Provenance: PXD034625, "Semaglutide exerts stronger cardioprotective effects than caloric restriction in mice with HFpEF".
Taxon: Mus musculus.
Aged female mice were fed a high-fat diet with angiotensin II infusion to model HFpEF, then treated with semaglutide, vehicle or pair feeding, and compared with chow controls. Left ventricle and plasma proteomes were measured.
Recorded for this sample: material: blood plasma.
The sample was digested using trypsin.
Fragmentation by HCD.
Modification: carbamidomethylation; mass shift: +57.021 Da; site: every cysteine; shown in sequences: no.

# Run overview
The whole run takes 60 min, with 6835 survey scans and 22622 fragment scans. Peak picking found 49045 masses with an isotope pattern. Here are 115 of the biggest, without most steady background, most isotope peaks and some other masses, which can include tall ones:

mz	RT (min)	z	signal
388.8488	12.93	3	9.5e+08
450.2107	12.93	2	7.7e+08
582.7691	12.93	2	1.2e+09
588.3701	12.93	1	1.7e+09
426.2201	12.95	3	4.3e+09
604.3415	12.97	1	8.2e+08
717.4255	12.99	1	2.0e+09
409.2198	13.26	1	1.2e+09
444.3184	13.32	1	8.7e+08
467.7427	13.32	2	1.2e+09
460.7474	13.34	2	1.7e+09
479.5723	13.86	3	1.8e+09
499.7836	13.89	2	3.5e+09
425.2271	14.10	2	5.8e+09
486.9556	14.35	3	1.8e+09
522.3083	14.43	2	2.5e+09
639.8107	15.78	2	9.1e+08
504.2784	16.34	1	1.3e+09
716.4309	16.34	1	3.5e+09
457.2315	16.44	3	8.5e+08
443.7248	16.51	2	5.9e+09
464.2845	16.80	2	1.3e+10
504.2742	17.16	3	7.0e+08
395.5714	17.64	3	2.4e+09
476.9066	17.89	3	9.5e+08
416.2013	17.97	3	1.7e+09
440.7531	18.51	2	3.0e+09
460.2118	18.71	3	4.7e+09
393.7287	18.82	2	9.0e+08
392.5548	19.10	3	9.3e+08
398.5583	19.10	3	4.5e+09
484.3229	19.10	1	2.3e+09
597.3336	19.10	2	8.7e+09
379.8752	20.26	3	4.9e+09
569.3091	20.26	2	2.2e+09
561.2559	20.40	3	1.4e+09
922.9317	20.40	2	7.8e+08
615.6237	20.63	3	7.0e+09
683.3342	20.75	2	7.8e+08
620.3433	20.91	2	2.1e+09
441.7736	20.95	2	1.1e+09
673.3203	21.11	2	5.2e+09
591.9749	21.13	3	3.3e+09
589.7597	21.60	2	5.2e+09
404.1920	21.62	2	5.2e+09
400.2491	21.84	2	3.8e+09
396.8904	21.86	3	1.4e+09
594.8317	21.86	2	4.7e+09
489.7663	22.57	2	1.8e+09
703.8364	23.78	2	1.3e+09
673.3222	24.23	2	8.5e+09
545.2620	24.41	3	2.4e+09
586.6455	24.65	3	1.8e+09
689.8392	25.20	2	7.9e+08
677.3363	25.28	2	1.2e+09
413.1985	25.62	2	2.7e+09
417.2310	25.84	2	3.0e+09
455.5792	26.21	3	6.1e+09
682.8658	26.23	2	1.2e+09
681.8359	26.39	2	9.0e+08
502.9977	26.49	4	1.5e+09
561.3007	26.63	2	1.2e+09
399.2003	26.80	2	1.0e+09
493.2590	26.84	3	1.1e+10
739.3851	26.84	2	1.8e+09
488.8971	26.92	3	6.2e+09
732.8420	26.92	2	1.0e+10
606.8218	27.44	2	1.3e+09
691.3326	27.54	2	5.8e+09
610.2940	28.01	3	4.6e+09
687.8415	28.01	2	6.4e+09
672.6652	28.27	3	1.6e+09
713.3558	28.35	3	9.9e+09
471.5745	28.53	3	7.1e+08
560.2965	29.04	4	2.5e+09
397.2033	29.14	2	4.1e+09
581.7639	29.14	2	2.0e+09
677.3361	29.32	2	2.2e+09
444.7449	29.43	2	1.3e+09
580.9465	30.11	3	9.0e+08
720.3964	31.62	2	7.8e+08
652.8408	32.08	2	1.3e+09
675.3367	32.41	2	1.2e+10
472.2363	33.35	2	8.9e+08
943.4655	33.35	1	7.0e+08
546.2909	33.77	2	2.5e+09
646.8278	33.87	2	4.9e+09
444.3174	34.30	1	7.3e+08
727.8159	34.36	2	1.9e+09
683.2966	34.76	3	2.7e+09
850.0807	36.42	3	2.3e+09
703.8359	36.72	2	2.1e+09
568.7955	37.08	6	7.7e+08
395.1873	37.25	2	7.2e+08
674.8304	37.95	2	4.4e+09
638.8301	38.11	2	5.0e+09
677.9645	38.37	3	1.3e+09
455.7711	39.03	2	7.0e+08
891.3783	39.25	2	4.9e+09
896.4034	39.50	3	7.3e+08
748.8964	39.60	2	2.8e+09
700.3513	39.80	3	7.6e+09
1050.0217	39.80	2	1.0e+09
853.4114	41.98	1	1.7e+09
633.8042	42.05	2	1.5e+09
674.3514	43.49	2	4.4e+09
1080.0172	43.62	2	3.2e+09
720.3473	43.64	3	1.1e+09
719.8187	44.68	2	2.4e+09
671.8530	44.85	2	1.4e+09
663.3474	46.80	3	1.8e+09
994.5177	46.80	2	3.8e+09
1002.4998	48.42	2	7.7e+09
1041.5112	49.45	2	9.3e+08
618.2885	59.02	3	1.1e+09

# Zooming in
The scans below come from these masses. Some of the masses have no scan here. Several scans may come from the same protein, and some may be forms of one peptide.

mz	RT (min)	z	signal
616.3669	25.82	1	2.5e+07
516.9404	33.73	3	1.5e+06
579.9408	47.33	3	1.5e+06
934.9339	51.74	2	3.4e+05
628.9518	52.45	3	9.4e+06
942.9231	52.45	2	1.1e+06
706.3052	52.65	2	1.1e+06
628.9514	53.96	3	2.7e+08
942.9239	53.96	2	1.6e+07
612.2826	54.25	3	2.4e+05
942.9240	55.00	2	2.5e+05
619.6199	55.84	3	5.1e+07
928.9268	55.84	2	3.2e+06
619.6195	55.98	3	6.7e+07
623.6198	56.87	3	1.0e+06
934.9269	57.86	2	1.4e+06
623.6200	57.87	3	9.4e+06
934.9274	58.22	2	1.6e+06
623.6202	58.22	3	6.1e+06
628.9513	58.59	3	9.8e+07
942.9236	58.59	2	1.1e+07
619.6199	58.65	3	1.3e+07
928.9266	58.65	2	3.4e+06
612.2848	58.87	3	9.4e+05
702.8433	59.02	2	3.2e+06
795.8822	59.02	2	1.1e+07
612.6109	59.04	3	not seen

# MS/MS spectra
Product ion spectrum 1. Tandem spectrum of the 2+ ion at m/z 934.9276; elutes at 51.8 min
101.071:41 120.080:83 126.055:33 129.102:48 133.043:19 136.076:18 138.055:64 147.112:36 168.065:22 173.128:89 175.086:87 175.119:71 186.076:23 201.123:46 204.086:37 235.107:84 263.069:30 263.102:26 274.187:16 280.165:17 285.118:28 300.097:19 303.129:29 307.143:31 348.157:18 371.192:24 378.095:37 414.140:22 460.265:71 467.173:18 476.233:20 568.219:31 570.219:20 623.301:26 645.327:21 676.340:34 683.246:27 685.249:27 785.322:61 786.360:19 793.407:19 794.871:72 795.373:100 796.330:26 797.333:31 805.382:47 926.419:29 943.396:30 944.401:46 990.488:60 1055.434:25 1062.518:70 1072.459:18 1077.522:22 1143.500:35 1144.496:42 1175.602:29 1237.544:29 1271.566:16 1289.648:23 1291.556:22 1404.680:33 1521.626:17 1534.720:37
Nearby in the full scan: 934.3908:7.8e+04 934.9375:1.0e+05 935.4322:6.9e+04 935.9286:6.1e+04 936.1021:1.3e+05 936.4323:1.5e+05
Proposed sequence: DFW(+15.99)DNLEKETDWVR (0.90)
Fragment ions: y12-H2O++ M+1 795.373, a2+ 235.107, immonium F 120.080, y12-H2O++ 794.871, y3+ 460.265, y1+ 175.119, y8+ 1062.518, y6+ 805.382, y5+ 676.340, y11+ 1404.680, y9+ 1175.602, p-NH3++ 926.419, b2+ 263.102, y10+ 1289.648, y10++ 645.327, y2+ 274.187

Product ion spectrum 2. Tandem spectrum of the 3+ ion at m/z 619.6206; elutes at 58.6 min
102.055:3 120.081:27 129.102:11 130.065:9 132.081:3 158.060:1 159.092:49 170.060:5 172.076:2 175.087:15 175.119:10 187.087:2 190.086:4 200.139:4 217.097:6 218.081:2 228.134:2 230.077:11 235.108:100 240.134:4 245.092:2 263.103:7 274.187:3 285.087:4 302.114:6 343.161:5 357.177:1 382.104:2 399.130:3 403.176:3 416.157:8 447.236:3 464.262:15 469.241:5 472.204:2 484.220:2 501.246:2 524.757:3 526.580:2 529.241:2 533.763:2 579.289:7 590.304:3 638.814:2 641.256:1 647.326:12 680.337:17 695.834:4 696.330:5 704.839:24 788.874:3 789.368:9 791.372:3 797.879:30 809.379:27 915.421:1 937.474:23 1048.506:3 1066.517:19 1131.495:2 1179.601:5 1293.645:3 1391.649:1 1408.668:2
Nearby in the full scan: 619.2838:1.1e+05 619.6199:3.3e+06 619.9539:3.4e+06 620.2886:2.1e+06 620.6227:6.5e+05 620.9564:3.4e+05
Against scan 1, the neutral mass is about 12.00 Da lighter. Shared peaks include scan 1's b2+, y1+ and y2+.
Proposed sequence: DFWDNLEKETDW(+3.99)VR (0.90)
Fragment ions: a2+ 235.108, immonium W 159.092, y12++ 797.879, y6+ 809.379, immonium F 120.081, y11++ 704.839, y7+ 937.474, y8+ 1066.517, y5+ 680.337, y3+ 464.262, y10++ 647.326, int(DN) 230.077, y1+ 175.119, y12-NH3++ 789.368, int(WDN) 416.157, y4+ 579.289, b2+ 263.103, int(WD) 302.114, y11-NH3++ 696.330, y7++ 469.241, y9+ 1179.601, int(DNL) 343.161, int(NL-CO) 200.139, y11-H2O++ 695.834, y8-H2O+ 1048.506, y3-NH3+ 447.236, y2+ 274.187, y9++ 590.304, y12-H2O++ 788.874, y10+ 1293.645, immonium E 102.055, y6-H2O+ 791.372, y8-H2O++ 524.757, int(NL) 228.134, b2-H2O+ 245.092, y10-NH3++ 638.814, y11+ 1408.668, y8++ 533.763, int(WDNL) 529.241, int(DNLE) 472.204, y11-NH3+ 1391.649, int(NLE) 357.177

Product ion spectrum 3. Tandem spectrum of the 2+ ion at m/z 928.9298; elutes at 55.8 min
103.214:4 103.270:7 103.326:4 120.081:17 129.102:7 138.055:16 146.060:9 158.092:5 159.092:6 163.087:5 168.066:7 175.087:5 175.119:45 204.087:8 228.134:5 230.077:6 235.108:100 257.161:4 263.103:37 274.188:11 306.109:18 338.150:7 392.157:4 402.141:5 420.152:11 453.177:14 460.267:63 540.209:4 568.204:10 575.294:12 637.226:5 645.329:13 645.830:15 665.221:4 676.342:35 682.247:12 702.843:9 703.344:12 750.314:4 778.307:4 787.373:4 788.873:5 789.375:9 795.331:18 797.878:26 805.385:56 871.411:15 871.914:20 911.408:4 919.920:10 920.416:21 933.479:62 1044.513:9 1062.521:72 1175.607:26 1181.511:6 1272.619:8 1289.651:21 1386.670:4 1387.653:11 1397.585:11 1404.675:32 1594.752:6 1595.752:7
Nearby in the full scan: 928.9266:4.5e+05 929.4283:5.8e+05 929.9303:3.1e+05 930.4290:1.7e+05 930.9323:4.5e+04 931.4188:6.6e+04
Same neutral mass as scan 2, at another charge, but 3 min earlier. A modification may sit on another residue here, which would move the fragments between the two sites. The peaks in common include scan 2's b2+, y1+, y2+ and y12++.
Proposed sequence: DFW(+3.99)DNLEKETDWVR (0.90)
Fragment ions: a2+ 235.108, y8+ 1062.521, y3+ 460.267, y7+ 933.479, y6+ 805.385, y1+ 175.119, b2+ 263.103, y5+ 676.342, y11+ 1404.675, y12++ 797.878, y9+ 1175.607, y10+ 1289.651, p-NH3++ 920.416, y13++ M+1 871.914, int(W(+3.99)D) 306.109, b6+ 795.331, immonium F 120.081, y13++ 871.411, y10++ M+1 645.830, b3+ 453.177, y10++ 645.329, y4+ 575.294, y11++ M+1 703.344, b5+ 682.247, y11-NH3+ 1387.653, int(W(+3.99)DN) 420.152, y2+ 274.188, b11+ 1397.585, p-H2O++ 919.920, b4+ 568.204, y11++ 702.843, y8-H2O+ 1044.513, y10-NH3+ 1272.619, int(FW(+3.99)) 338.150, y12+ M+1 1595.752, b9+ 1181.511, y12+ 1594.752, immonium W 159.092, int(DN) 230.077, int(NL) 228.134, y12-H2O++ 788.873, y1-NH3+ 158.092, b6-NH3+ 778.307, b5-NH3+ 665.221, y11-H2O+ 1386.670, a4+ 540.209, y2-NH3+ 257.161, y6-H2O+ 787.373

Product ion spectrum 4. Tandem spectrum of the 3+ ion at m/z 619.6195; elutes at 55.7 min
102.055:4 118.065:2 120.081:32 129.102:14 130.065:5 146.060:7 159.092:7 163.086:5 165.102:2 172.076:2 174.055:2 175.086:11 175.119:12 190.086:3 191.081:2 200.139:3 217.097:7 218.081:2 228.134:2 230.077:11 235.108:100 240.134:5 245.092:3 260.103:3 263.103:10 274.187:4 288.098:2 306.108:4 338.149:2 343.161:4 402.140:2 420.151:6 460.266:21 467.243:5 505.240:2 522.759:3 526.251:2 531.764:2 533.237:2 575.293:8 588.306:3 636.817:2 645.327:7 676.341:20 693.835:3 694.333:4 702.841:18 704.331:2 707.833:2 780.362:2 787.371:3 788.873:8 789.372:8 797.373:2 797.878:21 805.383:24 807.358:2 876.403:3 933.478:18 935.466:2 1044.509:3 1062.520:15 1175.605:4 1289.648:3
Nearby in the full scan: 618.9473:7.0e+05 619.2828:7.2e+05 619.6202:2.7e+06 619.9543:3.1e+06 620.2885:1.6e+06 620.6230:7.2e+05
Same precursor as scan 2, but 3 min earlier. A modification may sit on another residue here, which would move the fragments between the two sites. Shared peaks include scan 2's b2+, y1+, y2+ and y12++.
Proposed sequence: DFW(+3.99)DNLEKETDWVR (0.90)
Fragment ions: a2+ 235.108, immonium F 120.081, y6+ 805.383, y3+ 460.266, y12++ 797.878, y5+ 676.341, y11++ 702.841, y7+ 933.478, y8+ 1062.520, y1+ 175.119, int(DN) 230.077, b2+ 263.103, y12-NH3++ 789.372, y4+ 575.293, y12-H2O++ 788.873, immonium W 159.092, y10++ 645.327, int(W(+3.99)DN) 420.151, y7++ 467.243, immonium E 102.055, y2+ 274.187, int(W(+3.99)D) 306.108, y11-NH3++ 694.333, y9+ 1175.605, int(DNL) 343.161, y9++ 588.306, int(NL-CO) 200.139, y8-H2O++ 522.759, b2-H2O+ 245.092, y11-H2O++ 693.835, y8-H2O+ 1044.509, y10+ 1289.648, y6-H2O+ 787.371, int(W(+3.99)DNL) 533.237, int(NL) 228.134, int(FW(+3.99)) 338.149, y10-NH3++ 636.817, y8++ 531.764

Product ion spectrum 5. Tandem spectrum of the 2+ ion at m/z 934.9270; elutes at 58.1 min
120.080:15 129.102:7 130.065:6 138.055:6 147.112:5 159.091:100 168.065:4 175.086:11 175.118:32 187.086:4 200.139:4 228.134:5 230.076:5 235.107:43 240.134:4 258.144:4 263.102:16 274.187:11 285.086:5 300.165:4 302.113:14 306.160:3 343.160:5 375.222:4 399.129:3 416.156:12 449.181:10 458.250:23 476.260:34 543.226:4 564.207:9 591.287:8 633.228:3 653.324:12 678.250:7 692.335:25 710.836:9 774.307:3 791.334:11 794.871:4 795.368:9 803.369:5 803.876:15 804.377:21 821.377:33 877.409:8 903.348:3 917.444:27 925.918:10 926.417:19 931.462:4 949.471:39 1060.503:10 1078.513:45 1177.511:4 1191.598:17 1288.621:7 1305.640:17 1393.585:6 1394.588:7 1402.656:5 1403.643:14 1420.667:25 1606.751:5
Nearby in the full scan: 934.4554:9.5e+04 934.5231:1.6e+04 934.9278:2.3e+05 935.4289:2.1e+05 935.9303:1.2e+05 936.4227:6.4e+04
Same precursor as scan 1, but 6 min later. A modification may sit on another residue here, which would move the fragments between the two sites. Shared peaks include that scan's b2+, y1+ and y2+.
Proposed sequence: DFWDNLEKETDW(+15.99)VR (0.90)
Fragment ions: immonium W 159.091, y8+ 1078.513, a2+ 235.107, y7+ 949.471, y3+ 476.260, y6+ 821.377, y1+ 175.118, y11+ 1420.667, y5+ 692.335, y3-H2O+ 458.250, y12++ M+1 804.377, p-NH3++ 926.417, y9+ 1191.598, y10+ 1305.640, b2+ 263.102, immonium F 120.080, y12++ 803.876, int(WD) 302.113, y11-NH3+ 1403.643, int(WDN) 416.156, y10++ 653.324, y2+ 274.187, b6+ 791.334, b3+ 449.181, p-H2O++ 925.918, y8-H2O+ 1060.503, b4+ 564.207, y11++ 710.836, y12-NH3++ 795.368, y13++ 877.409, y4+ 591.287, y10-NH3+ 1288.621, b5+ 678.250, b11+ M+1 1394.588, b11+ 1393.585, int(DN) 230.076, y6-H2O+ 803.369, y11-H2O+ 1402.656, y12+ 1606.751, int(DNL) 343.160, int(NL) 228.134, y7-H2O+ 931.462, b9+ 1177.511, int(NL-CO) 200.139, int(EK-H2O) 240.134, int(EK) 258.144, y12-H2O++ 794.871, b6-NH3+ 774.307, b7-NH3+ 903.348

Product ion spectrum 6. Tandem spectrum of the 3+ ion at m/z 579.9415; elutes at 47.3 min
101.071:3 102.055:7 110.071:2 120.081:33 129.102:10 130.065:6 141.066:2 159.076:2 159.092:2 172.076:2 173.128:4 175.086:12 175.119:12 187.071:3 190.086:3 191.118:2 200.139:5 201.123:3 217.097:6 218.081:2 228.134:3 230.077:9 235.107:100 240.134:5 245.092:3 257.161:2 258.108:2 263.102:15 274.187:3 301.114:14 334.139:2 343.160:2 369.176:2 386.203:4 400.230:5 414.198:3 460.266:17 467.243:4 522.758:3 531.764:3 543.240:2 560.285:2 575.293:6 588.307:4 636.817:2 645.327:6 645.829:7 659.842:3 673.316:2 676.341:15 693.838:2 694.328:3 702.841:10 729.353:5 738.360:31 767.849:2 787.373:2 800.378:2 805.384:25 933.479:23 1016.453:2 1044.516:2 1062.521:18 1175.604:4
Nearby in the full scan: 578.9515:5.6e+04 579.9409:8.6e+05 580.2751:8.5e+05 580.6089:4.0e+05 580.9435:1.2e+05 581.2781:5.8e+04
Relative to scan 4, this peptide measures about 119.03 Da lighter. The peaks in common include scan 4's y7+, y7++, y8+, y8++, y9+, y9++, y10++ and y11++.
Proposed sequence: FWDNLEKETDWVR (0.90)
Fragment ions: immonium F 120.081, y6+ 805.384, y7+ 933.479, y8+ 1062.521, y3+ 460.266, y5+ 676.341, y1+ 175.119, y11++ 702.841, int(DN) 230.077, y10++ M+1 645.829, immonium E 102.055, y10++ 645.327, y4+ 575.293, int(NL-CO) 200.139, y7++ 467.243, y9++ 588.307, y9+ 1175.604, y8-H2O++ 522.758, y2+ 274.187, int(NL) 228.134, y11-NH3++ 694.328, y8++ 531.764, int(DNL) 343.160, y8-H2O+ 1044.516, y6-H2O+ 787.373, immonium W 159.092, y11-H2O++ 693.838, y10-NH3++ 636.817, y2-NH3+ 257.161

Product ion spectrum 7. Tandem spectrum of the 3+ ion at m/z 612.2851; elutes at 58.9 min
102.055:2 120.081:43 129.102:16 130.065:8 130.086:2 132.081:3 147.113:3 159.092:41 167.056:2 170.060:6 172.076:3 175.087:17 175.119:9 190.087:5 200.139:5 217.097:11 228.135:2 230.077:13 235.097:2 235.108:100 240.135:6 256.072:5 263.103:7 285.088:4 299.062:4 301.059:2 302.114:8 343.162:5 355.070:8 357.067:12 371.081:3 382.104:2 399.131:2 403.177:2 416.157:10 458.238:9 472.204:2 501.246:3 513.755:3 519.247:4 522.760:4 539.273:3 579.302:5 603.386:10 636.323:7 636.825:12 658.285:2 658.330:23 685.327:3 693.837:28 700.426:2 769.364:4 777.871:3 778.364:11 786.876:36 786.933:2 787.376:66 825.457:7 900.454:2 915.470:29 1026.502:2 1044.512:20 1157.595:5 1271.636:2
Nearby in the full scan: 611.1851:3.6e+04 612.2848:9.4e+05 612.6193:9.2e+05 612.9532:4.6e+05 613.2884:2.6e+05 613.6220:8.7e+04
Relative to scan 4, this peptide measures about 22.00 Da lighter. Shared peaks include that scan's b2+ and y1+. Shifted by that mass, divided by the ion's charge: that scan's y12++ to 786.876.
Proposed sequence: DFWDNLEKETD(-18.01)WVR (0.75); else DFWDNLEKET(-18.01)DWVR (0.10); else none of these (0.15)
Positional isomers that this scan does not fully resolve.
Fragment ions for the first candidate: a2+ 235.108, y6+ 787.376, immonium F 120.081, immonium W 159.092, y12++ 786.876, y7+ 915.470, y11++ 693.837, y5+ 658.330, y8+ 1044.512, int(DN) 230.077, y12-NH3++ 778.364, int(WDN) 416.157, y1+ 175.119, y7++ 458.238, int(WD) 302.114, y10++ 636.323, b2+ 263.103, int(DNL) 343.162, y9++ 579.302, int(NL-CO) 200.139, y9+ 1157.595, y6-H2O+ 769.364, y8++ 522.760, y11-NH3++ 685.327, y12-H2O++ 777.871, y8-H2O++ 513.755, y4-H2O+ 539.273, y8-H2O+ 1026.502, y10+ 1271.636, immonium E 102.055, int(DNLE) 472.204, int(NL) 228.135

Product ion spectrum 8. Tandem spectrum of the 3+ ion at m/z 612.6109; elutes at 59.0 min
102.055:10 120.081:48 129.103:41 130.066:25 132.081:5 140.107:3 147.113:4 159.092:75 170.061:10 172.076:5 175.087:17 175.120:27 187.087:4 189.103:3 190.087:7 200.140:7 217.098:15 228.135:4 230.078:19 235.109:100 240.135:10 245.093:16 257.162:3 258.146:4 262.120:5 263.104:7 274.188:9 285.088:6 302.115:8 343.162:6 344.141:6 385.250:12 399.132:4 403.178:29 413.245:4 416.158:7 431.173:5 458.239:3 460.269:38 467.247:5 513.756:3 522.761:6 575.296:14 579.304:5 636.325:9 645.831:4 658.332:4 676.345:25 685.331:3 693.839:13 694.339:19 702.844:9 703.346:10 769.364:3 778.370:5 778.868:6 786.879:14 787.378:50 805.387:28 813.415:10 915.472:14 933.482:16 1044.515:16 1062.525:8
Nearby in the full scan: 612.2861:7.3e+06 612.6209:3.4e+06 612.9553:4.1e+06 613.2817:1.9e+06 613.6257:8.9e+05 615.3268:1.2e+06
Against scan 4, the neutral mass is about 21.03 Da lighter. Shared peaks include scan 4's y2+, y3+, y4+, y5+, y6+, y7+, y7++ and y8+. Moved by the same mass, divided by the ion's charge: that scan's y12++ to 787.378.
Proposed sequence: DFWDN(-17.03)LEKETDWVR (0.70); else none of these (0.30)
Fragment ions: a2+ 235.109, immonium W 159.092, y12++ 787.378, immonium F 120.081, y3+ 460.269, y6+ 805.387, y1+ 175.120, y5+ 676.345, y7+ 933.482, y8-H2O+ 1044.515, b2-H2O+ 245.093, y7-H2O+ 915.472, y4+ 575.296, int(EK-H2O) 240.135, immonium E 102.055, y2+ 274.188, y8+ 1062.525, int(WD) 302.115, b2+ 263.104, y12-H2O++ M+1 778.868, y8-H2O++ 522.761, b3-H2O+ 431.173, y7++ 467.247, y9-H2O++ 579.304, y12-H2O++ 778.370, y5-H2O+ 658.332, int(WDN(-17.03)) 399.132, int(EK) 258.146, y2-NH3+ 257.162, y7-H2O++ 458.239, y11-H2O++ 685.331

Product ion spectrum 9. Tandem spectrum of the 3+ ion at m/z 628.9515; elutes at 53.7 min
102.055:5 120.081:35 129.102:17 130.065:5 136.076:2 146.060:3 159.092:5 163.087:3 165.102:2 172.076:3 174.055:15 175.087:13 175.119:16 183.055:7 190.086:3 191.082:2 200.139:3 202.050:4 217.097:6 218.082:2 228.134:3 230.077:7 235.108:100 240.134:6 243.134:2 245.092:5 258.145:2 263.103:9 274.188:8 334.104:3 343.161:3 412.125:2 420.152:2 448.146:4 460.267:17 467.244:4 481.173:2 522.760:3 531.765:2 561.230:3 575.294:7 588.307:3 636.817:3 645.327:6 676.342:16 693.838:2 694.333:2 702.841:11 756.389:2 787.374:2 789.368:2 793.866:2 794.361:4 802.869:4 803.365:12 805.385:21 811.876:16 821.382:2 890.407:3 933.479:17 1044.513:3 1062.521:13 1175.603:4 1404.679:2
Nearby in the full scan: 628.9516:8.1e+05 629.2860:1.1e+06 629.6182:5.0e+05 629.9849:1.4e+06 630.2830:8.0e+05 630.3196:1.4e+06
Against scan 1, the neutral mass is about 15.99 Da heavier. Recurring here: scan 1's y2+, y3+, y5+, y6+, y8+, y9+, y10++ and y11+.
Proposed sequence: DFW(+31.99)DNLEKETDWVR (0.90)
Fragment ions: a2+ 235.108, immonium F 120.081, y6+ 805.385, y3+ 460.267, y7+ 933.479, y12++ 811.876, y5+ 676.342, y1+ 175.119, y8+ 1062.521, y12-NH3++ 803.365, y11++ 702.841, b2+ 263.103, y2+ 274.188, y4+ 575.294, int(DN) 230.077, y10++ 645.327, int(EK-H2O) 240.134, b2-H2O+ 245.092, immonium W 159.092, immonium E 102.055, y12-H2O++ 802.869, y7++ 467.244, int(W(+31.99)DN) 448.146, y9+ 1175.603, y10-NH3++ 636.817, int(NL-CO) 200.139, int(W(+31.99)DNL) 561.230, y8-H2O++ 522.760, y8-H2O+ 1044.513, y9++ 588.307, int(NL) 228.134, int(W(+31.99)D) 334.104, int(DNL) 343.161, y6-H2O+ 787.374, y11-NH3++ 694.333, y11-H2O++ 693.838, b3+ 481.173, y11+ 1404.679, int(EK) 258.145, int(LE) 243.134, y8++ 531.765

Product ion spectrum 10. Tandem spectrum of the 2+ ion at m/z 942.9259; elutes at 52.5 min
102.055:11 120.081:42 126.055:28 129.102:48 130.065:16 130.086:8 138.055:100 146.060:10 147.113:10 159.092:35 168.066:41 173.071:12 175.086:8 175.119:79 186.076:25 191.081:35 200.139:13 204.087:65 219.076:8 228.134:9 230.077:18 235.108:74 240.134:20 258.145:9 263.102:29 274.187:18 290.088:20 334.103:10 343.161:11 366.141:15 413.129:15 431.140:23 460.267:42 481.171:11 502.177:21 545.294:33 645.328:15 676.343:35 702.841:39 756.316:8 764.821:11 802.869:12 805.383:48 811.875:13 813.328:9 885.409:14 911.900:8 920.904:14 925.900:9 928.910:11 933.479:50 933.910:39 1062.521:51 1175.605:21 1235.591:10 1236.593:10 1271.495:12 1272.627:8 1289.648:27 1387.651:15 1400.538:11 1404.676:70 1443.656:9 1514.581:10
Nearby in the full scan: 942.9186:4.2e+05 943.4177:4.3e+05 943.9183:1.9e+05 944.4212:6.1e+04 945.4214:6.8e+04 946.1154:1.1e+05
The same neutral mass as scan 9, in a different charge state. Shared peaks include that scan's y6+, y7+, y8+, y9+, y10++, y11+, y11++ and y12++.
Proposed sequence: DFW(+31.99)DNLEKETDWVR (0.90)
Fragment ions: y1+ 175.119, a2+ 235.108, y11+ 1404.676, y8+ 1062.521, y7+ 933.479, y6+ 805.383, immonium F 120.081, y3+ 460.267, y11++ 702.841, p-H2O++ 933.910, y5+ 676.343, immonium W 159.092, b2+ 263.102, y10+ 1289.648, y9+ 1175.605, int(EK-H2O) 240.134, int(DN) 230.077, y2+ 274.187, y11-NH3+ 1387.651, y10++ 645.328, y13++ 885.409, int(NL-CO) 200.139, y12++ 811.875, y12-H2O++ 802.869, immonium E 102.055, int(DNL) 343.161, b3+ 481.171, int(W(+31.99)D) 334.103, int(EK) 258.145, int(NL) 228.134, y10-NH3+ 1272.627

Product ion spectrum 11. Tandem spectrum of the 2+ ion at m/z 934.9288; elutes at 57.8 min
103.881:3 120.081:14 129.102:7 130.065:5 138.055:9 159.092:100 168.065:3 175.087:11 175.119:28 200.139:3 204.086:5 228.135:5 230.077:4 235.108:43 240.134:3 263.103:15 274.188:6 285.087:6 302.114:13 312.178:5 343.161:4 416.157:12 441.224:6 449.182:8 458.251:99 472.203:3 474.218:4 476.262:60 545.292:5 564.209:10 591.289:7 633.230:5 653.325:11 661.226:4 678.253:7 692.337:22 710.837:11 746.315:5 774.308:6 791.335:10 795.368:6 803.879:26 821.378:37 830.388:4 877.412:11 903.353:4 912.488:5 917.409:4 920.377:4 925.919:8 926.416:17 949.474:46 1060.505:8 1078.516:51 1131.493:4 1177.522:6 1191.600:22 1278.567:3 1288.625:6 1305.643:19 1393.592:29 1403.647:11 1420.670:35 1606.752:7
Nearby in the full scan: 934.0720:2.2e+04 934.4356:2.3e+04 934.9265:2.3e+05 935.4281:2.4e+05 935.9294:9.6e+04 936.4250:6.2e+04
Same precursor as scan 1, but 6 min later. A modification may sit on another residue here, which would move the fragments between the two sites. Shared peaks include that scan's b2+, y1+ and y2+.
Proposed sequence: DFWDNLEKETDW(+15.99)VR (0.90)
Fragment ions: immonium W 159.092, y3-H2O+ 458.251, y3+ 476.262, y8+ 1078.516, y7+ 949.474, a2+ 235.108, y6+ 821.378, y11+ 1420.670, b11+ 1393.592, y1+ 175.119, y12++ 803.879, y5+ 692.337, y9+ 1191.600, y10+ 1305.643, p-NH3++ 926.416, b2+ 263.103, immonium F 120.081, int(WD) 302.114, int(WDN) 416.157, y11-NH3+ 1403.647, y10++ 653.325, y13++ 877.412, y11++ 710.837, b6+ 791.335, b4+ 564.209, y8-H2O+ 1060.505, b3+ 449.182, p-H2O++ 925.919, y4+ 591.289, y12+ 1606.752, b5+ 678.253, y12-NH3++ 795.368, y10-NH3+ 1288.625, b9+ 1177.522, y2+ 274.188, b6-NH3+ 774.308, int(NL) 228.135, int(DNL) 343.161, b7+ 920.377, b5-NH3+ 661.226, int(DN) 230.077, b7-NH3+ 903.353, int(KETD) 474.218, int(NL-CO) 200.139, int(DNLE) 472.203, b10+ 1278.567

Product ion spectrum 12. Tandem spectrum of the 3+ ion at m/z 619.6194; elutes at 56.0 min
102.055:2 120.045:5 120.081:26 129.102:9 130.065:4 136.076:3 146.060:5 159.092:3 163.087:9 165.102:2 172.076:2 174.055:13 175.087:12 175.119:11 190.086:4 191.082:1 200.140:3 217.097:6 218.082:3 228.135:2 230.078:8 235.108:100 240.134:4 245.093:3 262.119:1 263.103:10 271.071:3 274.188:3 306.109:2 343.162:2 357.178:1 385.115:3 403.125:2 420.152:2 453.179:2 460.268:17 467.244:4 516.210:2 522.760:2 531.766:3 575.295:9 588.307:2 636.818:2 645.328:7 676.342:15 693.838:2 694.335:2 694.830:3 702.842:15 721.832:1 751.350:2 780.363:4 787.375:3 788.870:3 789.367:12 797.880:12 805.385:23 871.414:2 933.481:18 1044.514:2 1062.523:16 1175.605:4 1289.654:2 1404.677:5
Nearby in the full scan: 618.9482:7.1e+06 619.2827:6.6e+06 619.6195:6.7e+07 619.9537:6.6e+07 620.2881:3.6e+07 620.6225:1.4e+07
The same precursor as scan 4 and at about the same time. The peaks in common include that scan's y8+, y8++, y9+, y9++, y10+, y10++, y11++ and y12++.
Proposed sequence: DFW(+3.99)DNLEKETDWVR (0.90)
Fragment ions: a2+ 235.108, immonium F 120.081, y6+ 805.385, y7+ 933.481, y3+ 460.268, y8+ 1062.523, y11++ 702.842, y5+ 676.342, y12++ 797.880, y12-NH3++ 789.367, y1+ 175.119, b2+ 263.103, y4+ 575.295, int(DN) 230.078, y10++ 645.328, y11+ 1404.677, y7++ 467.244, y9+ 1175.605, y2+ 274.188, y12-H2O++ 788.870, immonium W 159.092, int(NL-CO) 200.140, y6-H2O+ 787.375, b2-H2O+ 245.093, y8++ 531.766, immonium E 102.055, int(NL) 228.135, int(W(+3.99)DN) 420.152, int(W(+3.99)D) 306.109, y10+ 1289.654, y8-H2O+ 1044.514, y8-H2O++ 522.760, y11-NH3++ 694.335, int(DNL) 343.162, y9++ 588.307, y10-NH3++ 636.818, y13++ 871.414, y11-H2O++ 693.838, b3+ 453.179, int(NLE) 357.178

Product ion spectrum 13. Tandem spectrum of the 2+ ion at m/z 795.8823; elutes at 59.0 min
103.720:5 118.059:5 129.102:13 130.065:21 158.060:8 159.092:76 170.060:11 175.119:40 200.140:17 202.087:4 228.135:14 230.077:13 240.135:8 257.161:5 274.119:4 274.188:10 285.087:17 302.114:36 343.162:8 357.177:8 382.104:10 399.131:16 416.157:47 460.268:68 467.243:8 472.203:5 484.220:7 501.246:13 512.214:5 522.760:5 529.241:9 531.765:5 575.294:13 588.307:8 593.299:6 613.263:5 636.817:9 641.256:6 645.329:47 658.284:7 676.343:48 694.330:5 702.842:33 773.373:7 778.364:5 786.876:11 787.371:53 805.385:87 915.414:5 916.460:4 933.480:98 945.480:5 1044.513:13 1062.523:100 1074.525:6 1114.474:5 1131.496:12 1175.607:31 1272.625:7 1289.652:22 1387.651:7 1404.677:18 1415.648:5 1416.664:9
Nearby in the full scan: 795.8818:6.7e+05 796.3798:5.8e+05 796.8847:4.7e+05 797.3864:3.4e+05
Against scan 6, this peptide measures about 147.05 Da lighter. Recurring here: scan 6's y7+, y7++, y8+, y8++, y9+, y9++, y10++ and y11++.
Proposed sequence: WDNLEKETDWVR (0.99)
Fragment ions: y8+ 1062.523, y7+ 933.480, y6+ 805.385, immonium W 159.092, y3+ 460.268, p-NH3++ 787.371, y5+ 676.343, y10++ 645.329, b3+ 416.157, y1+ 175.119, b2+ 302.114, y11++ 702.842, y9+ 1175.607, y10+ 1289.652, y11+ 1404.677, int(NL-CO) 200.140, b3-NH3+ 399.131, int(NL) 228.135, a4+ 501.246, int(DN) 230.077, y8-H2O+ 1044.513, y4+ 575.294, b9+ 1131.496, p-H2O++ 786.876, y2+ 274.188, y10-NH3++ 636.817, b4+ 529.241, int(DNL) 343.162, y9++ 588.307, y7++ 467.243, int(NLE) 357.177, y10-NH3+ 1272.625, y11-NH3+ 1387.651, b5+ 658.284, b5-NH3+ 641.256, b7+ 915.414, y11-NH3++ 694.330, y8++ 531.765, y2-NH3+ 257.161, b4-NH3+ 512.214, b9-NH3+ 1114.474, int(DNLE) 472.203, y8-H2O++ 522.760, y7-NH3+ 916.460, a2+ 274.119

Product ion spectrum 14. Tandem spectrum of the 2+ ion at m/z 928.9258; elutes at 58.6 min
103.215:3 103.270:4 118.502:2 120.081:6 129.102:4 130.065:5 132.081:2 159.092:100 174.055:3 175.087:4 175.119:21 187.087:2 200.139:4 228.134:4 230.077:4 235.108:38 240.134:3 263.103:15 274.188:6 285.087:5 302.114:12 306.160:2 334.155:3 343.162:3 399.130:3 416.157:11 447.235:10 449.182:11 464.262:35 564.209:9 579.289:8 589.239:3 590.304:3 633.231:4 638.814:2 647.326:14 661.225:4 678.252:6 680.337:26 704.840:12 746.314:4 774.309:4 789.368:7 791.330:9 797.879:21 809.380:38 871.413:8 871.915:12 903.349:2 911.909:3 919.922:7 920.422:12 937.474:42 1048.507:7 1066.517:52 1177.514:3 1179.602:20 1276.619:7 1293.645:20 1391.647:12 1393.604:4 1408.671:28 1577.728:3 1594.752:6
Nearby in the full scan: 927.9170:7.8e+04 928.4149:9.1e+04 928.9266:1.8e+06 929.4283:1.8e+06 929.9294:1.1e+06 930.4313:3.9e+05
The same neutral mass as scan 4, in a different charge state, but 3 min later. A modification may sit on another residue here, which would move the fragments between the two sites. Shared peaks include scan 4's b2+, y1+, y2+ and y12++.
Proposed sequence: DFWDNLEKETDW(+3.99)VR (0.90)
Fragment ions: immonium W 159.092, y8+ 1066.517, y7+ 937.474, y6+ 809.380, a2+ 235.108, y3+ 464.262, y11+ 1408.671, y5+ 680.337, y12++ 797.879, y1+ 175.119, y9+ 1179.602, y10+ 1293.645, b2+ 263.103, y10++ 647.326, p-NH3++ 920.422, int(WD) 302.114, y11-NH3+ 1391.647, y11++ 704.840, y13++ M+1 871.915, b3+ 449.182, int(WDN) 416.157, y3-NH3+ 447.235, b4+ 564.209, b6+ 791.330, y4+ 579.289, y13++ 871.413, y10-NH3+ 1276.619, p-H2O++ 919.922, y12-NH3++ 789.368, y8-H2O+ 1048.507, b5+ 678.252, immonium F 120.081, y12+ 1594.752, y2+ 274.188, int(NL) 228.134, b11+ 1393.604, int(DN) 230.077, b5-NH3+ 661.225, int(NL-CO) 200.139, b6-NH3+ 774.309, b9+ 1177.514, y12-NH3+ 1577.728, int(FW) 334.155, int(DNL) 343.162, y9++ 590.304, y10-NH3++ 638.814, int(FW-CO) 306.160, b7-NH3+ 903.349

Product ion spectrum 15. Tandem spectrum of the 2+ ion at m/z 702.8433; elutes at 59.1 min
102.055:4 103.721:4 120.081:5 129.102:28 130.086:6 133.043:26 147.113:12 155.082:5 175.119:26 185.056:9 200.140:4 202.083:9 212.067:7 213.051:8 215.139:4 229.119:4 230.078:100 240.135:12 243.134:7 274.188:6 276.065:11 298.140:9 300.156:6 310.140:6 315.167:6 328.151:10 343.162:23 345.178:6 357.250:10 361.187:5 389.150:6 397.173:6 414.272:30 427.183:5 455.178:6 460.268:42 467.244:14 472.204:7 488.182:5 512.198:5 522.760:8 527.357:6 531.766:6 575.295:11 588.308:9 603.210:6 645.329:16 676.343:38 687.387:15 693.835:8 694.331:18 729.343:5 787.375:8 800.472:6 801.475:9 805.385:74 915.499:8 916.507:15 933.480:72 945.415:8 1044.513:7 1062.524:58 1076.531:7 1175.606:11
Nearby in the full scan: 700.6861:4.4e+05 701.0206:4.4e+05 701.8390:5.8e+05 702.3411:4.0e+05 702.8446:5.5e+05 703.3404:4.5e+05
Compared with scan 13, the neutral mass is about 186.08 Da lighter. The two peak together, so the shorter may have broken off the longer in the ion source. Recurring here: that scan's y6+, y7+, y7++, y8+, y8++, y9+, y9++ and y10++. Shifted by that mass: that scan's b3+ to 230.078 (b2+ here), b4+ to 343.162 (b3+ here), b5+ to 472.204 (b4+ here), b7+ to 729.343 (b6+ here), b9+ to 945.415 (b8+ here).
Proposed sequence: DNLEKETDWVR (0.99)
Fragment ions: b2+ 230.078, y6+ 805.385, y7+ 933.480, y8+ 1062.524, y3+ 460.268, y5+ 676.343, y1+ 175.119, b3+ 343.162, p-NH3++ 694.331, y10++ 645.329, y7++ 467.244, y4+ 575.295, y9+ 1175.606, y9++ 588.308, a2+ 202.083, p-H2O++ 693.835, b2-NH3+ 213.051, b8+ 945.415, y8-H2O++ 522.760, y6-H2O+ 787.375, y8-H2O+ 1044.513, int(LE) 243.134, b4+ 472.204, b2-H2O+ 212.067, a3+ 315.167, b4-NH3+ 455.178, y8++ 531.766, y2+ 274.188, b6+ 729.343, int(LE-CO) 215.139, immonium E 102.055

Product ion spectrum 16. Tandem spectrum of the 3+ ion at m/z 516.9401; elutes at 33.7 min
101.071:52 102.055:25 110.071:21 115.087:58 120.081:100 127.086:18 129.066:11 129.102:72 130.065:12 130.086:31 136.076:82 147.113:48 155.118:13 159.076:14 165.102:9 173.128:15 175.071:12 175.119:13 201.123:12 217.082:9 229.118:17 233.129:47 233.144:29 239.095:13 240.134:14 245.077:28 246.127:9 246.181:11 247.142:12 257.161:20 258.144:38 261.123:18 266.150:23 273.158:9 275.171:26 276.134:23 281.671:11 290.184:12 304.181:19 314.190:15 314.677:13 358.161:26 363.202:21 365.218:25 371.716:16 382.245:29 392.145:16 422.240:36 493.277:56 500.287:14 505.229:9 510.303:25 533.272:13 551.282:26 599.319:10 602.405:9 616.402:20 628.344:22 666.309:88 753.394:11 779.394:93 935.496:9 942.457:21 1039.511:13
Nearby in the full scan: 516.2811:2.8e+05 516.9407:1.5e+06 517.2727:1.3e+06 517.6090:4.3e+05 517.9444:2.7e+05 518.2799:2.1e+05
Proposed sequence: (+26.02)-QKVQPYLDEFQK (0.30); else none of these (0.70)
Fragment ions: immonium F 120.081, y6+ 779.394, y5+ 666.309, immonium Y 136.076, y1-H2O+ 129.102, b4-NH3+ 493.277, immonium Q 101.071, y1+ 147.113, int(PY-CO) 233.129, y2-NH3+ 258.144, y3+ 422.240, y1-NH3+ 130.086, b3+ 382.245, int(DE) 245.077, y4+ 551.282, y2+ 275.171, int(LDE) 358.161, b3-NH3+ 365.218, b4+ 510.303, immonium E 102.055, int(FQ) 276.134, b2-NH3+ 266.150, y7+ 942.457, y2-H2O+ 257.161, b5++ 304.181, int(PY) 261.123, a1+ 127.086, int(LD) 229.118, int(DEF) 392.145, y4-H2O+ 533.272, y8+ 1039.511, int(LD-CO) 201.123, b4-NH3++ 247.142, b6-NH3+ 753.394, int(DE-CO) 217.082, int(LDEF) 505.229

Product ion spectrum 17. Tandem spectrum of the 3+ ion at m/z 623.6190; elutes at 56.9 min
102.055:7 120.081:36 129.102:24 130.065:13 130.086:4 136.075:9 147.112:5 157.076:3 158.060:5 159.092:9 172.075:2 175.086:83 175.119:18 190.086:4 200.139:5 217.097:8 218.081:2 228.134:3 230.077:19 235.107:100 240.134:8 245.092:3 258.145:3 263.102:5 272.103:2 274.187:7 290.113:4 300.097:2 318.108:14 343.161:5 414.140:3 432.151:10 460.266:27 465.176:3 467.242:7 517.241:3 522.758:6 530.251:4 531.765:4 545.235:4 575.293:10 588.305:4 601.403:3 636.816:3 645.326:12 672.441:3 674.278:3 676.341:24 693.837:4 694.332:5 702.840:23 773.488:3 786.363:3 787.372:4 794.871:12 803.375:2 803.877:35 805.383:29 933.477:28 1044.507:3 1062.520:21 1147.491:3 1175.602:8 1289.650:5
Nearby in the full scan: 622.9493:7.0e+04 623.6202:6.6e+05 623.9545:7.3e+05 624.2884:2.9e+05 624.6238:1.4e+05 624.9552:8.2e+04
Same neutral mass as scan 5, in a different charge state. A modification may sit on another residue here, which would move the fragments between the two sites. The peaks in common include that scan's b2+, y1+, y2+ and y12++.
Proposed sequence: DFW(+15.99)DNLEKETDWVR (0.90)
Fragment ions: a2+ 235.107, immonium F 120.081, y12++ 803.877, y6+ 805.383, y7+ 933.477, y3+ 460.266, y5+ 676.341, y11++ 702.840, y8+ 1062.520, int(DN) 230.077, y1+ 175.119, int(W(+15.99)D) 318.108, y12-H2O++ 794.871, y10++ 645.326, y4+ 575.293, int(W(+15.99)DN) 432.151, immonium W 159.092, y9+ 1175.602, int(EK-H2O) 240.134, y7++ 467.242, immonium E 102.055, y2+ 274.187, y8-H2O++ 522.758, int(NL-CO) 200.139, b2+ 263.102, y11-NH3++ 694.332, y10+ 1289.650, int(DNL) 343.161, int(W(+15.99)D-CO) 290.113, y6-H2O+ 787.372, y9++ 588.305, int(W(+15.99)DNL) 545.235, y11-H2O++ 693.837, y8++ 531.765, b2-H2O+ 245.092, int(NL) 228.134, int(EK) 258.145, y8-H2O+ 1044.507, b3+ 465.176, y10-NH3++ 636.816

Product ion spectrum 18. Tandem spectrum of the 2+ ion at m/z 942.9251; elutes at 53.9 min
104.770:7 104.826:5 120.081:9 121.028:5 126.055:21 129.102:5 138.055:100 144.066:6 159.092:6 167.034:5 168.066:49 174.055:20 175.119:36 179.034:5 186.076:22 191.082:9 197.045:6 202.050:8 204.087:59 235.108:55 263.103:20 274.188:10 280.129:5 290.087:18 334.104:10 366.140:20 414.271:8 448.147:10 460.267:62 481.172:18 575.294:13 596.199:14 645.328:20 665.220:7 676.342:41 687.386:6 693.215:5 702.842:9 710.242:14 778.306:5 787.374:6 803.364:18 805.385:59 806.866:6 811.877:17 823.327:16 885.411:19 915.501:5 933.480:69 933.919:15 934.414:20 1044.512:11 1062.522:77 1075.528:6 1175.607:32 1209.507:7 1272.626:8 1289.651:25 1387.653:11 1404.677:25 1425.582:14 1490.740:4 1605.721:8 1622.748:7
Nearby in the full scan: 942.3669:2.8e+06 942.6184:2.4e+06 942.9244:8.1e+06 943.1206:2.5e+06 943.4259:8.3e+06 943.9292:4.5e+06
Same precursor as scan 10. Shared peaks include that scan's y8+, y9+, y10+, y10++, y11+, y11++, y12++ and y13++.
Proposed sequence: DFW(+31.99)DNLEKETDWVR (0.90)
Fragment ions: y8+ 1062.522, y7+ 933.480, y3+ 460.267, y6+ 805.385, a2+ 235.108, y5+ 676.342, y1+ 175.119, y9+ 1175.607, y11+ 1404.677, y10+ 1289.651, p-NH3++ 934.414, y10++ 645.328, b2+ 263.103, y13++ 885.411, b3+ 481.172, y12-NH3++ 803.364, y12++ 811.877, b6+ 823.327, p-H2O++ 933.919, b4+ 596.199, b11+ 1425.582, b5+ 710.242, y4+ 575.294, y11-NH3+ 1387.653, y8-H2O+ 1044.512, y2+ 274.188, int(W(+31.99)D) 334.104, int(W(+31.99)DN) 448.147, y11++ 702.842, immonium F 120.081, y10-NH3+ 1272.626, y12-NH3+ 1605.721, b9+ 1209.507, y12+ 1622.748, y6-H2O+ 787.374, immonium W 159.092, b5-NH3+ 693.215

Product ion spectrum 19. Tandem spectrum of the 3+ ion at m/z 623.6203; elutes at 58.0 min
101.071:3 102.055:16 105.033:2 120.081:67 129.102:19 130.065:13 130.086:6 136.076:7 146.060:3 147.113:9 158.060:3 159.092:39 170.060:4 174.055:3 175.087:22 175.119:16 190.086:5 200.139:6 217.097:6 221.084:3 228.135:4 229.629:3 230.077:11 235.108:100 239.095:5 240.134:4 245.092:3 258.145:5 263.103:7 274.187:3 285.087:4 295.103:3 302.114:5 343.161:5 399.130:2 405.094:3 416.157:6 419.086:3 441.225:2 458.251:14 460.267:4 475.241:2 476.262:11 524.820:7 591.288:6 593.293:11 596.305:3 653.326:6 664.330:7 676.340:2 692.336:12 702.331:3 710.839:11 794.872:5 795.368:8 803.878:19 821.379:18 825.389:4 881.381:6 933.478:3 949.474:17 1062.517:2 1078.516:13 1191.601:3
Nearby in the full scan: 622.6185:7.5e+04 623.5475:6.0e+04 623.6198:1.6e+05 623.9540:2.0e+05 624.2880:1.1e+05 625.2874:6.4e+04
The same neutral mass as scan 5, in a different charge state and at about the same time. The peaks in common include that scan's y5+, y6+, y7+, y8+, y9+, y10++, y11++ and y12++.
Proposed sequence: DFWDNLEKETDW(+15.99)VR (0.75); else none of these (0.25)
Fragment ions: a2+ 235.108, immonium F 120.081, immonium W 159.092, y12++ 803.878, y6+ 821.379, y7+ 949.474, immonium E 102.055, y1+ 175.119, y3-H2O+ 458.251, y8+ 1078.516, y5+ 692.336, int(DN) 230.077, y11++ 710.839, y3+ 476.262, y12-NH3++ 795.368, b2+ 263.103, y4+ 591.288, y10++ 653.326, int(NL-CO) 200.139, int(WDN) 416.157, y12-H2O++ 794.872, int(DNL) 343.161, int(WD) 302.114, int(EK) 258.145, int(EK-H2O) 240.134, int(NL) 228.135, y9+ 1191.601, y11-NH3++ 702.331, b2-H2O+ 245.092, y9++ 596.305, y2+ 274.187, y7++ 475.241

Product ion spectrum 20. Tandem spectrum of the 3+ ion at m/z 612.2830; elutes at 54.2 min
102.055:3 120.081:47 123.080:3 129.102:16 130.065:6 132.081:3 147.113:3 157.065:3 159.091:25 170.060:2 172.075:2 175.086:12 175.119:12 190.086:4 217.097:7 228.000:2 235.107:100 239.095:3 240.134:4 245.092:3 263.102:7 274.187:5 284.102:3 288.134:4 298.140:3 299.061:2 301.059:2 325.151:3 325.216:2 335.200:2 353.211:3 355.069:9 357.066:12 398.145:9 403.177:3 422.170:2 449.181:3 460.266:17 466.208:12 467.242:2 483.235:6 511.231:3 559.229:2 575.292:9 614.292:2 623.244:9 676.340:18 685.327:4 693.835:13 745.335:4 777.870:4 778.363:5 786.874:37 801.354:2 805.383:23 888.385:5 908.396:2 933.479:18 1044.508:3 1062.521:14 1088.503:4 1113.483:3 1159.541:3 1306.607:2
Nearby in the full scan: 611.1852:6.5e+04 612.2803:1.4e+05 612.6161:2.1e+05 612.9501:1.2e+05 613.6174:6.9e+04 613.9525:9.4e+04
Against scan 12, this peptide measures about 22.01 Da lighter. Shared peaks include scan 12's y2+, y3+, y4+, y5+, y6+, y7+, y7++ and y8+. Shifted by that mass, divided by the ion's charge: that scan's y12++ to 786.874.
Proposed sequence: DFWD(-18.01)NLEKETDWVR (0.85); else none of these (0.15)
Fragment ions: a2+ 235.107, immonium F 120.081, y12++ 786.874, immonium W 159.091, y6+ 805.383, y7+ 933.479, y5+ 676.340, y3+ 460.266, y8+ 1062.521, y11++ 693.835, y1+ 175.119, int(WD(-18.01)N) 398.145, y4+ 575.292, b2+ 263.102, y12-NH3++ 778.363, y2+ 274.187, y12-H2O++ 777.870, y11-NH3++ 685.327, int(WD(-18.01)) 284.102, int(WD(-18.01)NL) 511.231, int(D(-18.01)NL) 325.151, b2-H2O+ 245.092, y8-H2O+ 1044.508, immonium E 102.055, b3+ 449.181, y7++ 467.242

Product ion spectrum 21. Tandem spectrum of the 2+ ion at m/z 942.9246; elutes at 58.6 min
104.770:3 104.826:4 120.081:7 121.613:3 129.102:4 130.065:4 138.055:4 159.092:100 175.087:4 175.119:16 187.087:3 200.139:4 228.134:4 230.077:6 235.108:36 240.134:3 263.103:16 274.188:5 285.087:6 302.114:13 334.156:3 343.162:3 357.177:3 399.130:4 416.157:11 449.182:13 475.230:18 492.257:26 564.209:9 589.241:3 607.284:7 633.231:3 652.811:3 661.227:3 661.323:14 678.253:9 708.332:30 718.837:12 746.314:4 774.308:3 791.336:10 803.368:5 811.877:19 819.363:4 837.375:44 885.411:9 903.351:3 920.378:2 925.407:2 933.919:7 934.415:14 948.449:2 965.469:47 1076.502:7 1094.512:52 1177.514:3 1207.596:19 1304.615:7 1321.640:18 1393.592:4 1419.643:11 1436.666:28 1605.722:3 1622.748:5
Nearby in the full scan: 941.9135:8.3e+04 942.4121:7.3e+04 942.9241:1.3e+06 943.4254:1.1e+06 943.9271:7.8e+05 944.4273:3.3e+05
The same precursor as scan 18, but 5 min later. A modification may sit on another residue here, which would move the fragments between the two sites. Shared peaks include scan 18's b2+, y1+, y2+, y12+, y12++ and y13++.
Proposed sequence: DFWDNLEKETDW(+31.99)VR (0.90)
Fragment ions: immonium W 159.092, y8+ 1094.512, y7+ 965.469, y6+ 837.375, a2+ 235.108, y5+ 708.332, y11+ 1436.666, y3+ 492.257, y9+ 1207.596, y12++ 811.877, y10+ 1321.640, y3-NH3+ 475.230, y1+ 175.119, b2+ 263.103, y10++ 661.323, p-NH3++ 934.415, int(WD) 302.114, b3+ 449.182, y11++ 718.837, y11-NH3+ 1419.643, int(WDN) 416.157, b6+ 791.336, b4+ 564.209, b5+ 678.253, y13++ 885.411, y10-NH3+ 1304.615, p-H2O++ 933.919, y4+ 607.284, y8-H2O+ 1076.502, immonium F 120.081, int(DN) 230.077, y12-NH3++ 803.368, y12+ 1622.748, y2+ 274.188, int(NL-CO) 200.139, int(NL) 228.134, b11+ 1393.592, y6-H2O+ 819.363, y10-NH3++ 652.811, b5-NH3+ 661.227, b6-NH3+ 774.308, b9+ 1177.514, int(NLE) 357.177, int(FW) 334.156, int(DNL) 343.162, y12-NH3+ 1605.722, b7-NH3+ 903.351, b7+ 920.378, y7-NH3+ 948.449

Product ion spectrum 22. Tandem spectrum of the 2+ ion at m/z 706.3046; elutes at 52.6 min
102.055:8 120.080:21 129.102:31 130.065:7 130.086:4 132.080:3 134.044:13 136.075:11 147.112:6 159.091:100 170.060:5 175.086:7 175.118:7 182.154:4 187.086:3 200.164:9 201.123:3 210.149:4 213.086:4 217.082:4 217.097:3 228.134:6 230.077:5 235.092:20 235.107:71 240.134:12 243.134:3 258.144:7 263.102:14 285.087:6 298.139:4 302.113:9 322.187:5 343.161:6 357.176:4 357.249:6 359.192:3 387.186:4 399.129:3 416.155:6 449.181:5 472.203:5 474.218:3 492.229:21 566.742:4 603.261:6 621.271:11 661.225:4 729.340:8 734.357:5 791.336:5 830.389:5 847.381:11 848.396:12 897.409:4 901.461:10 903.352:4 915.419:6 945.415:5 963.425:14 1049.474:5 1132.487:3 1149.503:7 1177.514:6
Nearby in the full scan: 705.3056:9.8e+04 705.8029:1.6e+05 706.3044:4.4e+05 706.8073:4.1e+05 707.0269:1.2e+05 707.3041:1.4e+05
Relative to scan 14, this peptide measures about 445.24 Da lighter. The peaks in common include scan 14's b2+, b3+, b6+ and b9+. Moved by the same mass: that scan's y4+ to 134.044 (y1+ here), y5+ to 235.092 (y2+ here), y7+ to 492.229 (y4+ here), y8+ to 621.271 (y5+ here), y9+ to 734.357 (y6+ here).
Proposed sequence: DFWDNLEKETD (0.99)
Fragment ions: immonium W 159.091, a2+ 235.107, immonium F 120.080, y4+ 492.229, y2+ 235.092, b2+ 263.102, y8+ 963.425, y1+ 134.044, int(EK-H2O) 240.134, y7+ 848.396, y5+ 621.271, int(WD) 302.113, immonium E 102.055, int(EK) 258.144, y9+ 1149.503, b9+ 1177.514, int(DNL) 343.161, y5-H2O+ 603.261, int(WDN) 416.155, int(NL) 228.134, y6+ 734.357, b6+ 791.336, int(DNLE) 472.203, y7-H2O+ 830.389, b3+ 449.181, int(DN) 230.077, y8-H2O+ 945.415, int(EKE) 387.186, b7-NH3+ 903.352, b5-NH3+ 661.225, y2-H2O+ 217.082, int(NLE) 357.176, y9-NH3++ 566.742, int(LE) 243.134, y9-NH3+ 1132.487, y4-H2O+ 474.218, int(KET) 359.192

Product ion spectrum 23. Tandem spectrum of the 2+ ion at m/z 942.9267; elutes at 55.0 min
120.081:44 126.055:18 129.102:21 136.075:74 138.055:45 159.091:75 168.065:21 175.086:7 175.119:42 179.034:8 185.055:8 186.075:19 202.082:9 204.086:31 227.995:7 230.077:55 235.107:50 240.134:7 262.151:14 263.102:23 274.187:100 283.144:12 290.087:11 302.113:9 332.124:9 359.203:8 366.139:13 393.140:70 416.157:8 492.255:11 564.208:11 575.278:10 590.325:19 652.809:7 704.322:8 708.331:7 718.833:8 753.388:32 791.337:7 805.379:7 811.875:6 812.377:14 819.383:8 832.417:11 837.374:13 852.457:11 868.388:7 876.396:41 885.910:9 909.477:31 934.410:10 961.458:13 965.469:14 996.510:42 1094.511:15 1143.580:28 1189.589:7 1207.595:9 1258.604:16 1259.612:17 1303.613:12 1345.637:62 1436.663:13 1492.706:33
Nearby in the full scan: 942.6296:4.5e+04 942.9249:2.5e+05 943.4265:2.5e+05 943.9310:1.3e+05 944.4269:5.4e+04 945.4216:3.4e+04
Same precursor as scan 10, but 3 min later. A modification may sit on another residue here, which would move the fragments between the two sites. Shared peaks include scan 10's b2+, y1+, y2+ and y12++.
Proposed sequence: DFWDNLEKETDW(+31.99)VR (0.90)
Fragment ions: y2+ 274.187, immonium W 159.091, a2+ 235.107, immonium F 120.081, y1+ 175.119, y13-H2O++ 876.396, b2+ 263.102, y8+ 1094.511, y7+ 965.469, y11+ 1436.663, y6+ 837.374, b4+ 564.208, y3+ 492.255, p-NH3++ 934.410, y9+ 1207.595, int(WDN) 416.157, y11++ 718.833, y5+ 708.331, y9-H2O+ 1189.589, b6+ 791.337, y10-NH3++ 652.809, y12++ 811.875

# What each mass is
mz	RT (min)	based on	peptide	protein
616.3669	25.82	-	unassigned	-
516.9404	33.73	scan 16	(+26.02)-QKVQPYLDEFQK (only a guess)	Apoa1, if the peptide is right
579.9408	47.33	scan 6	FWDNLEKETDWVR	Apoa1
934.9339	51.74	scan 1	DFW(+15.99)DNLEKETDWVR	Apoa1
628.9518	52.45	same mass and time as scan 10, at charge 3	DFW(+31.99)DNLEKETDWVR	Apoa1
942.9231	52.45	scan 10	DFW(+31.99)DNLEKETDWVR	Apoa1
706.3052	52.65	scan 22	DFWDNLEKETD	Apoa1
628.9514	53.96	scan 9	DFW(+31.99)DNLEKETDWVR	Apoa1
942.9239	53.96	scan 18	DFW(+31.99)DNLEKETDWVR	Apoa1
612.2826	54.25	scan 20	DFWD(-18.01)NLEKETDWVR	Apoa1
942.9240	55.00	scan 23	DFWDNLEKETDW(+31.99)VR	Apoa1
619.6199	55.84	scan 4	DFW(+3.99)DNLEKETDWVR	Apoa1
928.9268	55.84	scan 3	DFW(+3.99)DNLEKETDWVR	Apoa1
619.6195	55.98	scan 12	DFW(+3.99)DNLEKETDWVR	Apoa1
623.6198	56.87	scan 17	DFW(+15.99)DNLEKETDWVR	Apoa1
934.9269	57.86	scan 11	DFWDNLEKETDW(+15.99)VR	Apoa1
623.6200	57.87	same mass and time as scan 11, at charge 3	DFWDNLEKETDW(+15.99)VR	Apoa1
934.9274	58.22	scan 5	DFWDNLEKETDW(+15.99)VR	Apoa1
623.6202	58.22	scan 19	DFWDNLEKETDW(+15.99)VR (uncertain)	Apoa1, if the peptide is right
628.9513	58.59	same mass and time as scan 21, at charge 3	DFWDNLEKETDW(+31.99)VR	Apoa1
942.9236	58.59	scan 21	DFWDNLEKETDW(+31.99)VR	Apoa1
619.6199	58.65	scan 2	DFWDNLEKETDW(+3.99)VR	Apoa1
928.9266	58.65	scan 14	DFWDNLEKETDW(+3.99)VR	Apoa1
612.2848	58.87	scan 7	DFWDNLEKETD(-18.01)WVR (site uncertain)	Apoa1
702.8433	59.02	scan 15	DNLEKETDWVR	Apoa1
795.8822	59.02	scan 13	WDNLEKETDWVR	Apoa1
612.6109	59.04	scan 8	DFWDN(-17.03)LEKETDWVR (uncertain)	Apoa1, if the peptide is right

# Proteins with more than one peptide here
- Scans 1, 2, 3, 4, 5, 6, 7, 9, 10, 11, 12, 13, 14, 15, 17, 18, 20, 21, 22 and 23: 5 peptides of Apolipoprotein A-I (Apoa1, Q00623). These scans cover residues 93-106 of its 264 residues. Scans 8, 16 and 19 may belong here too.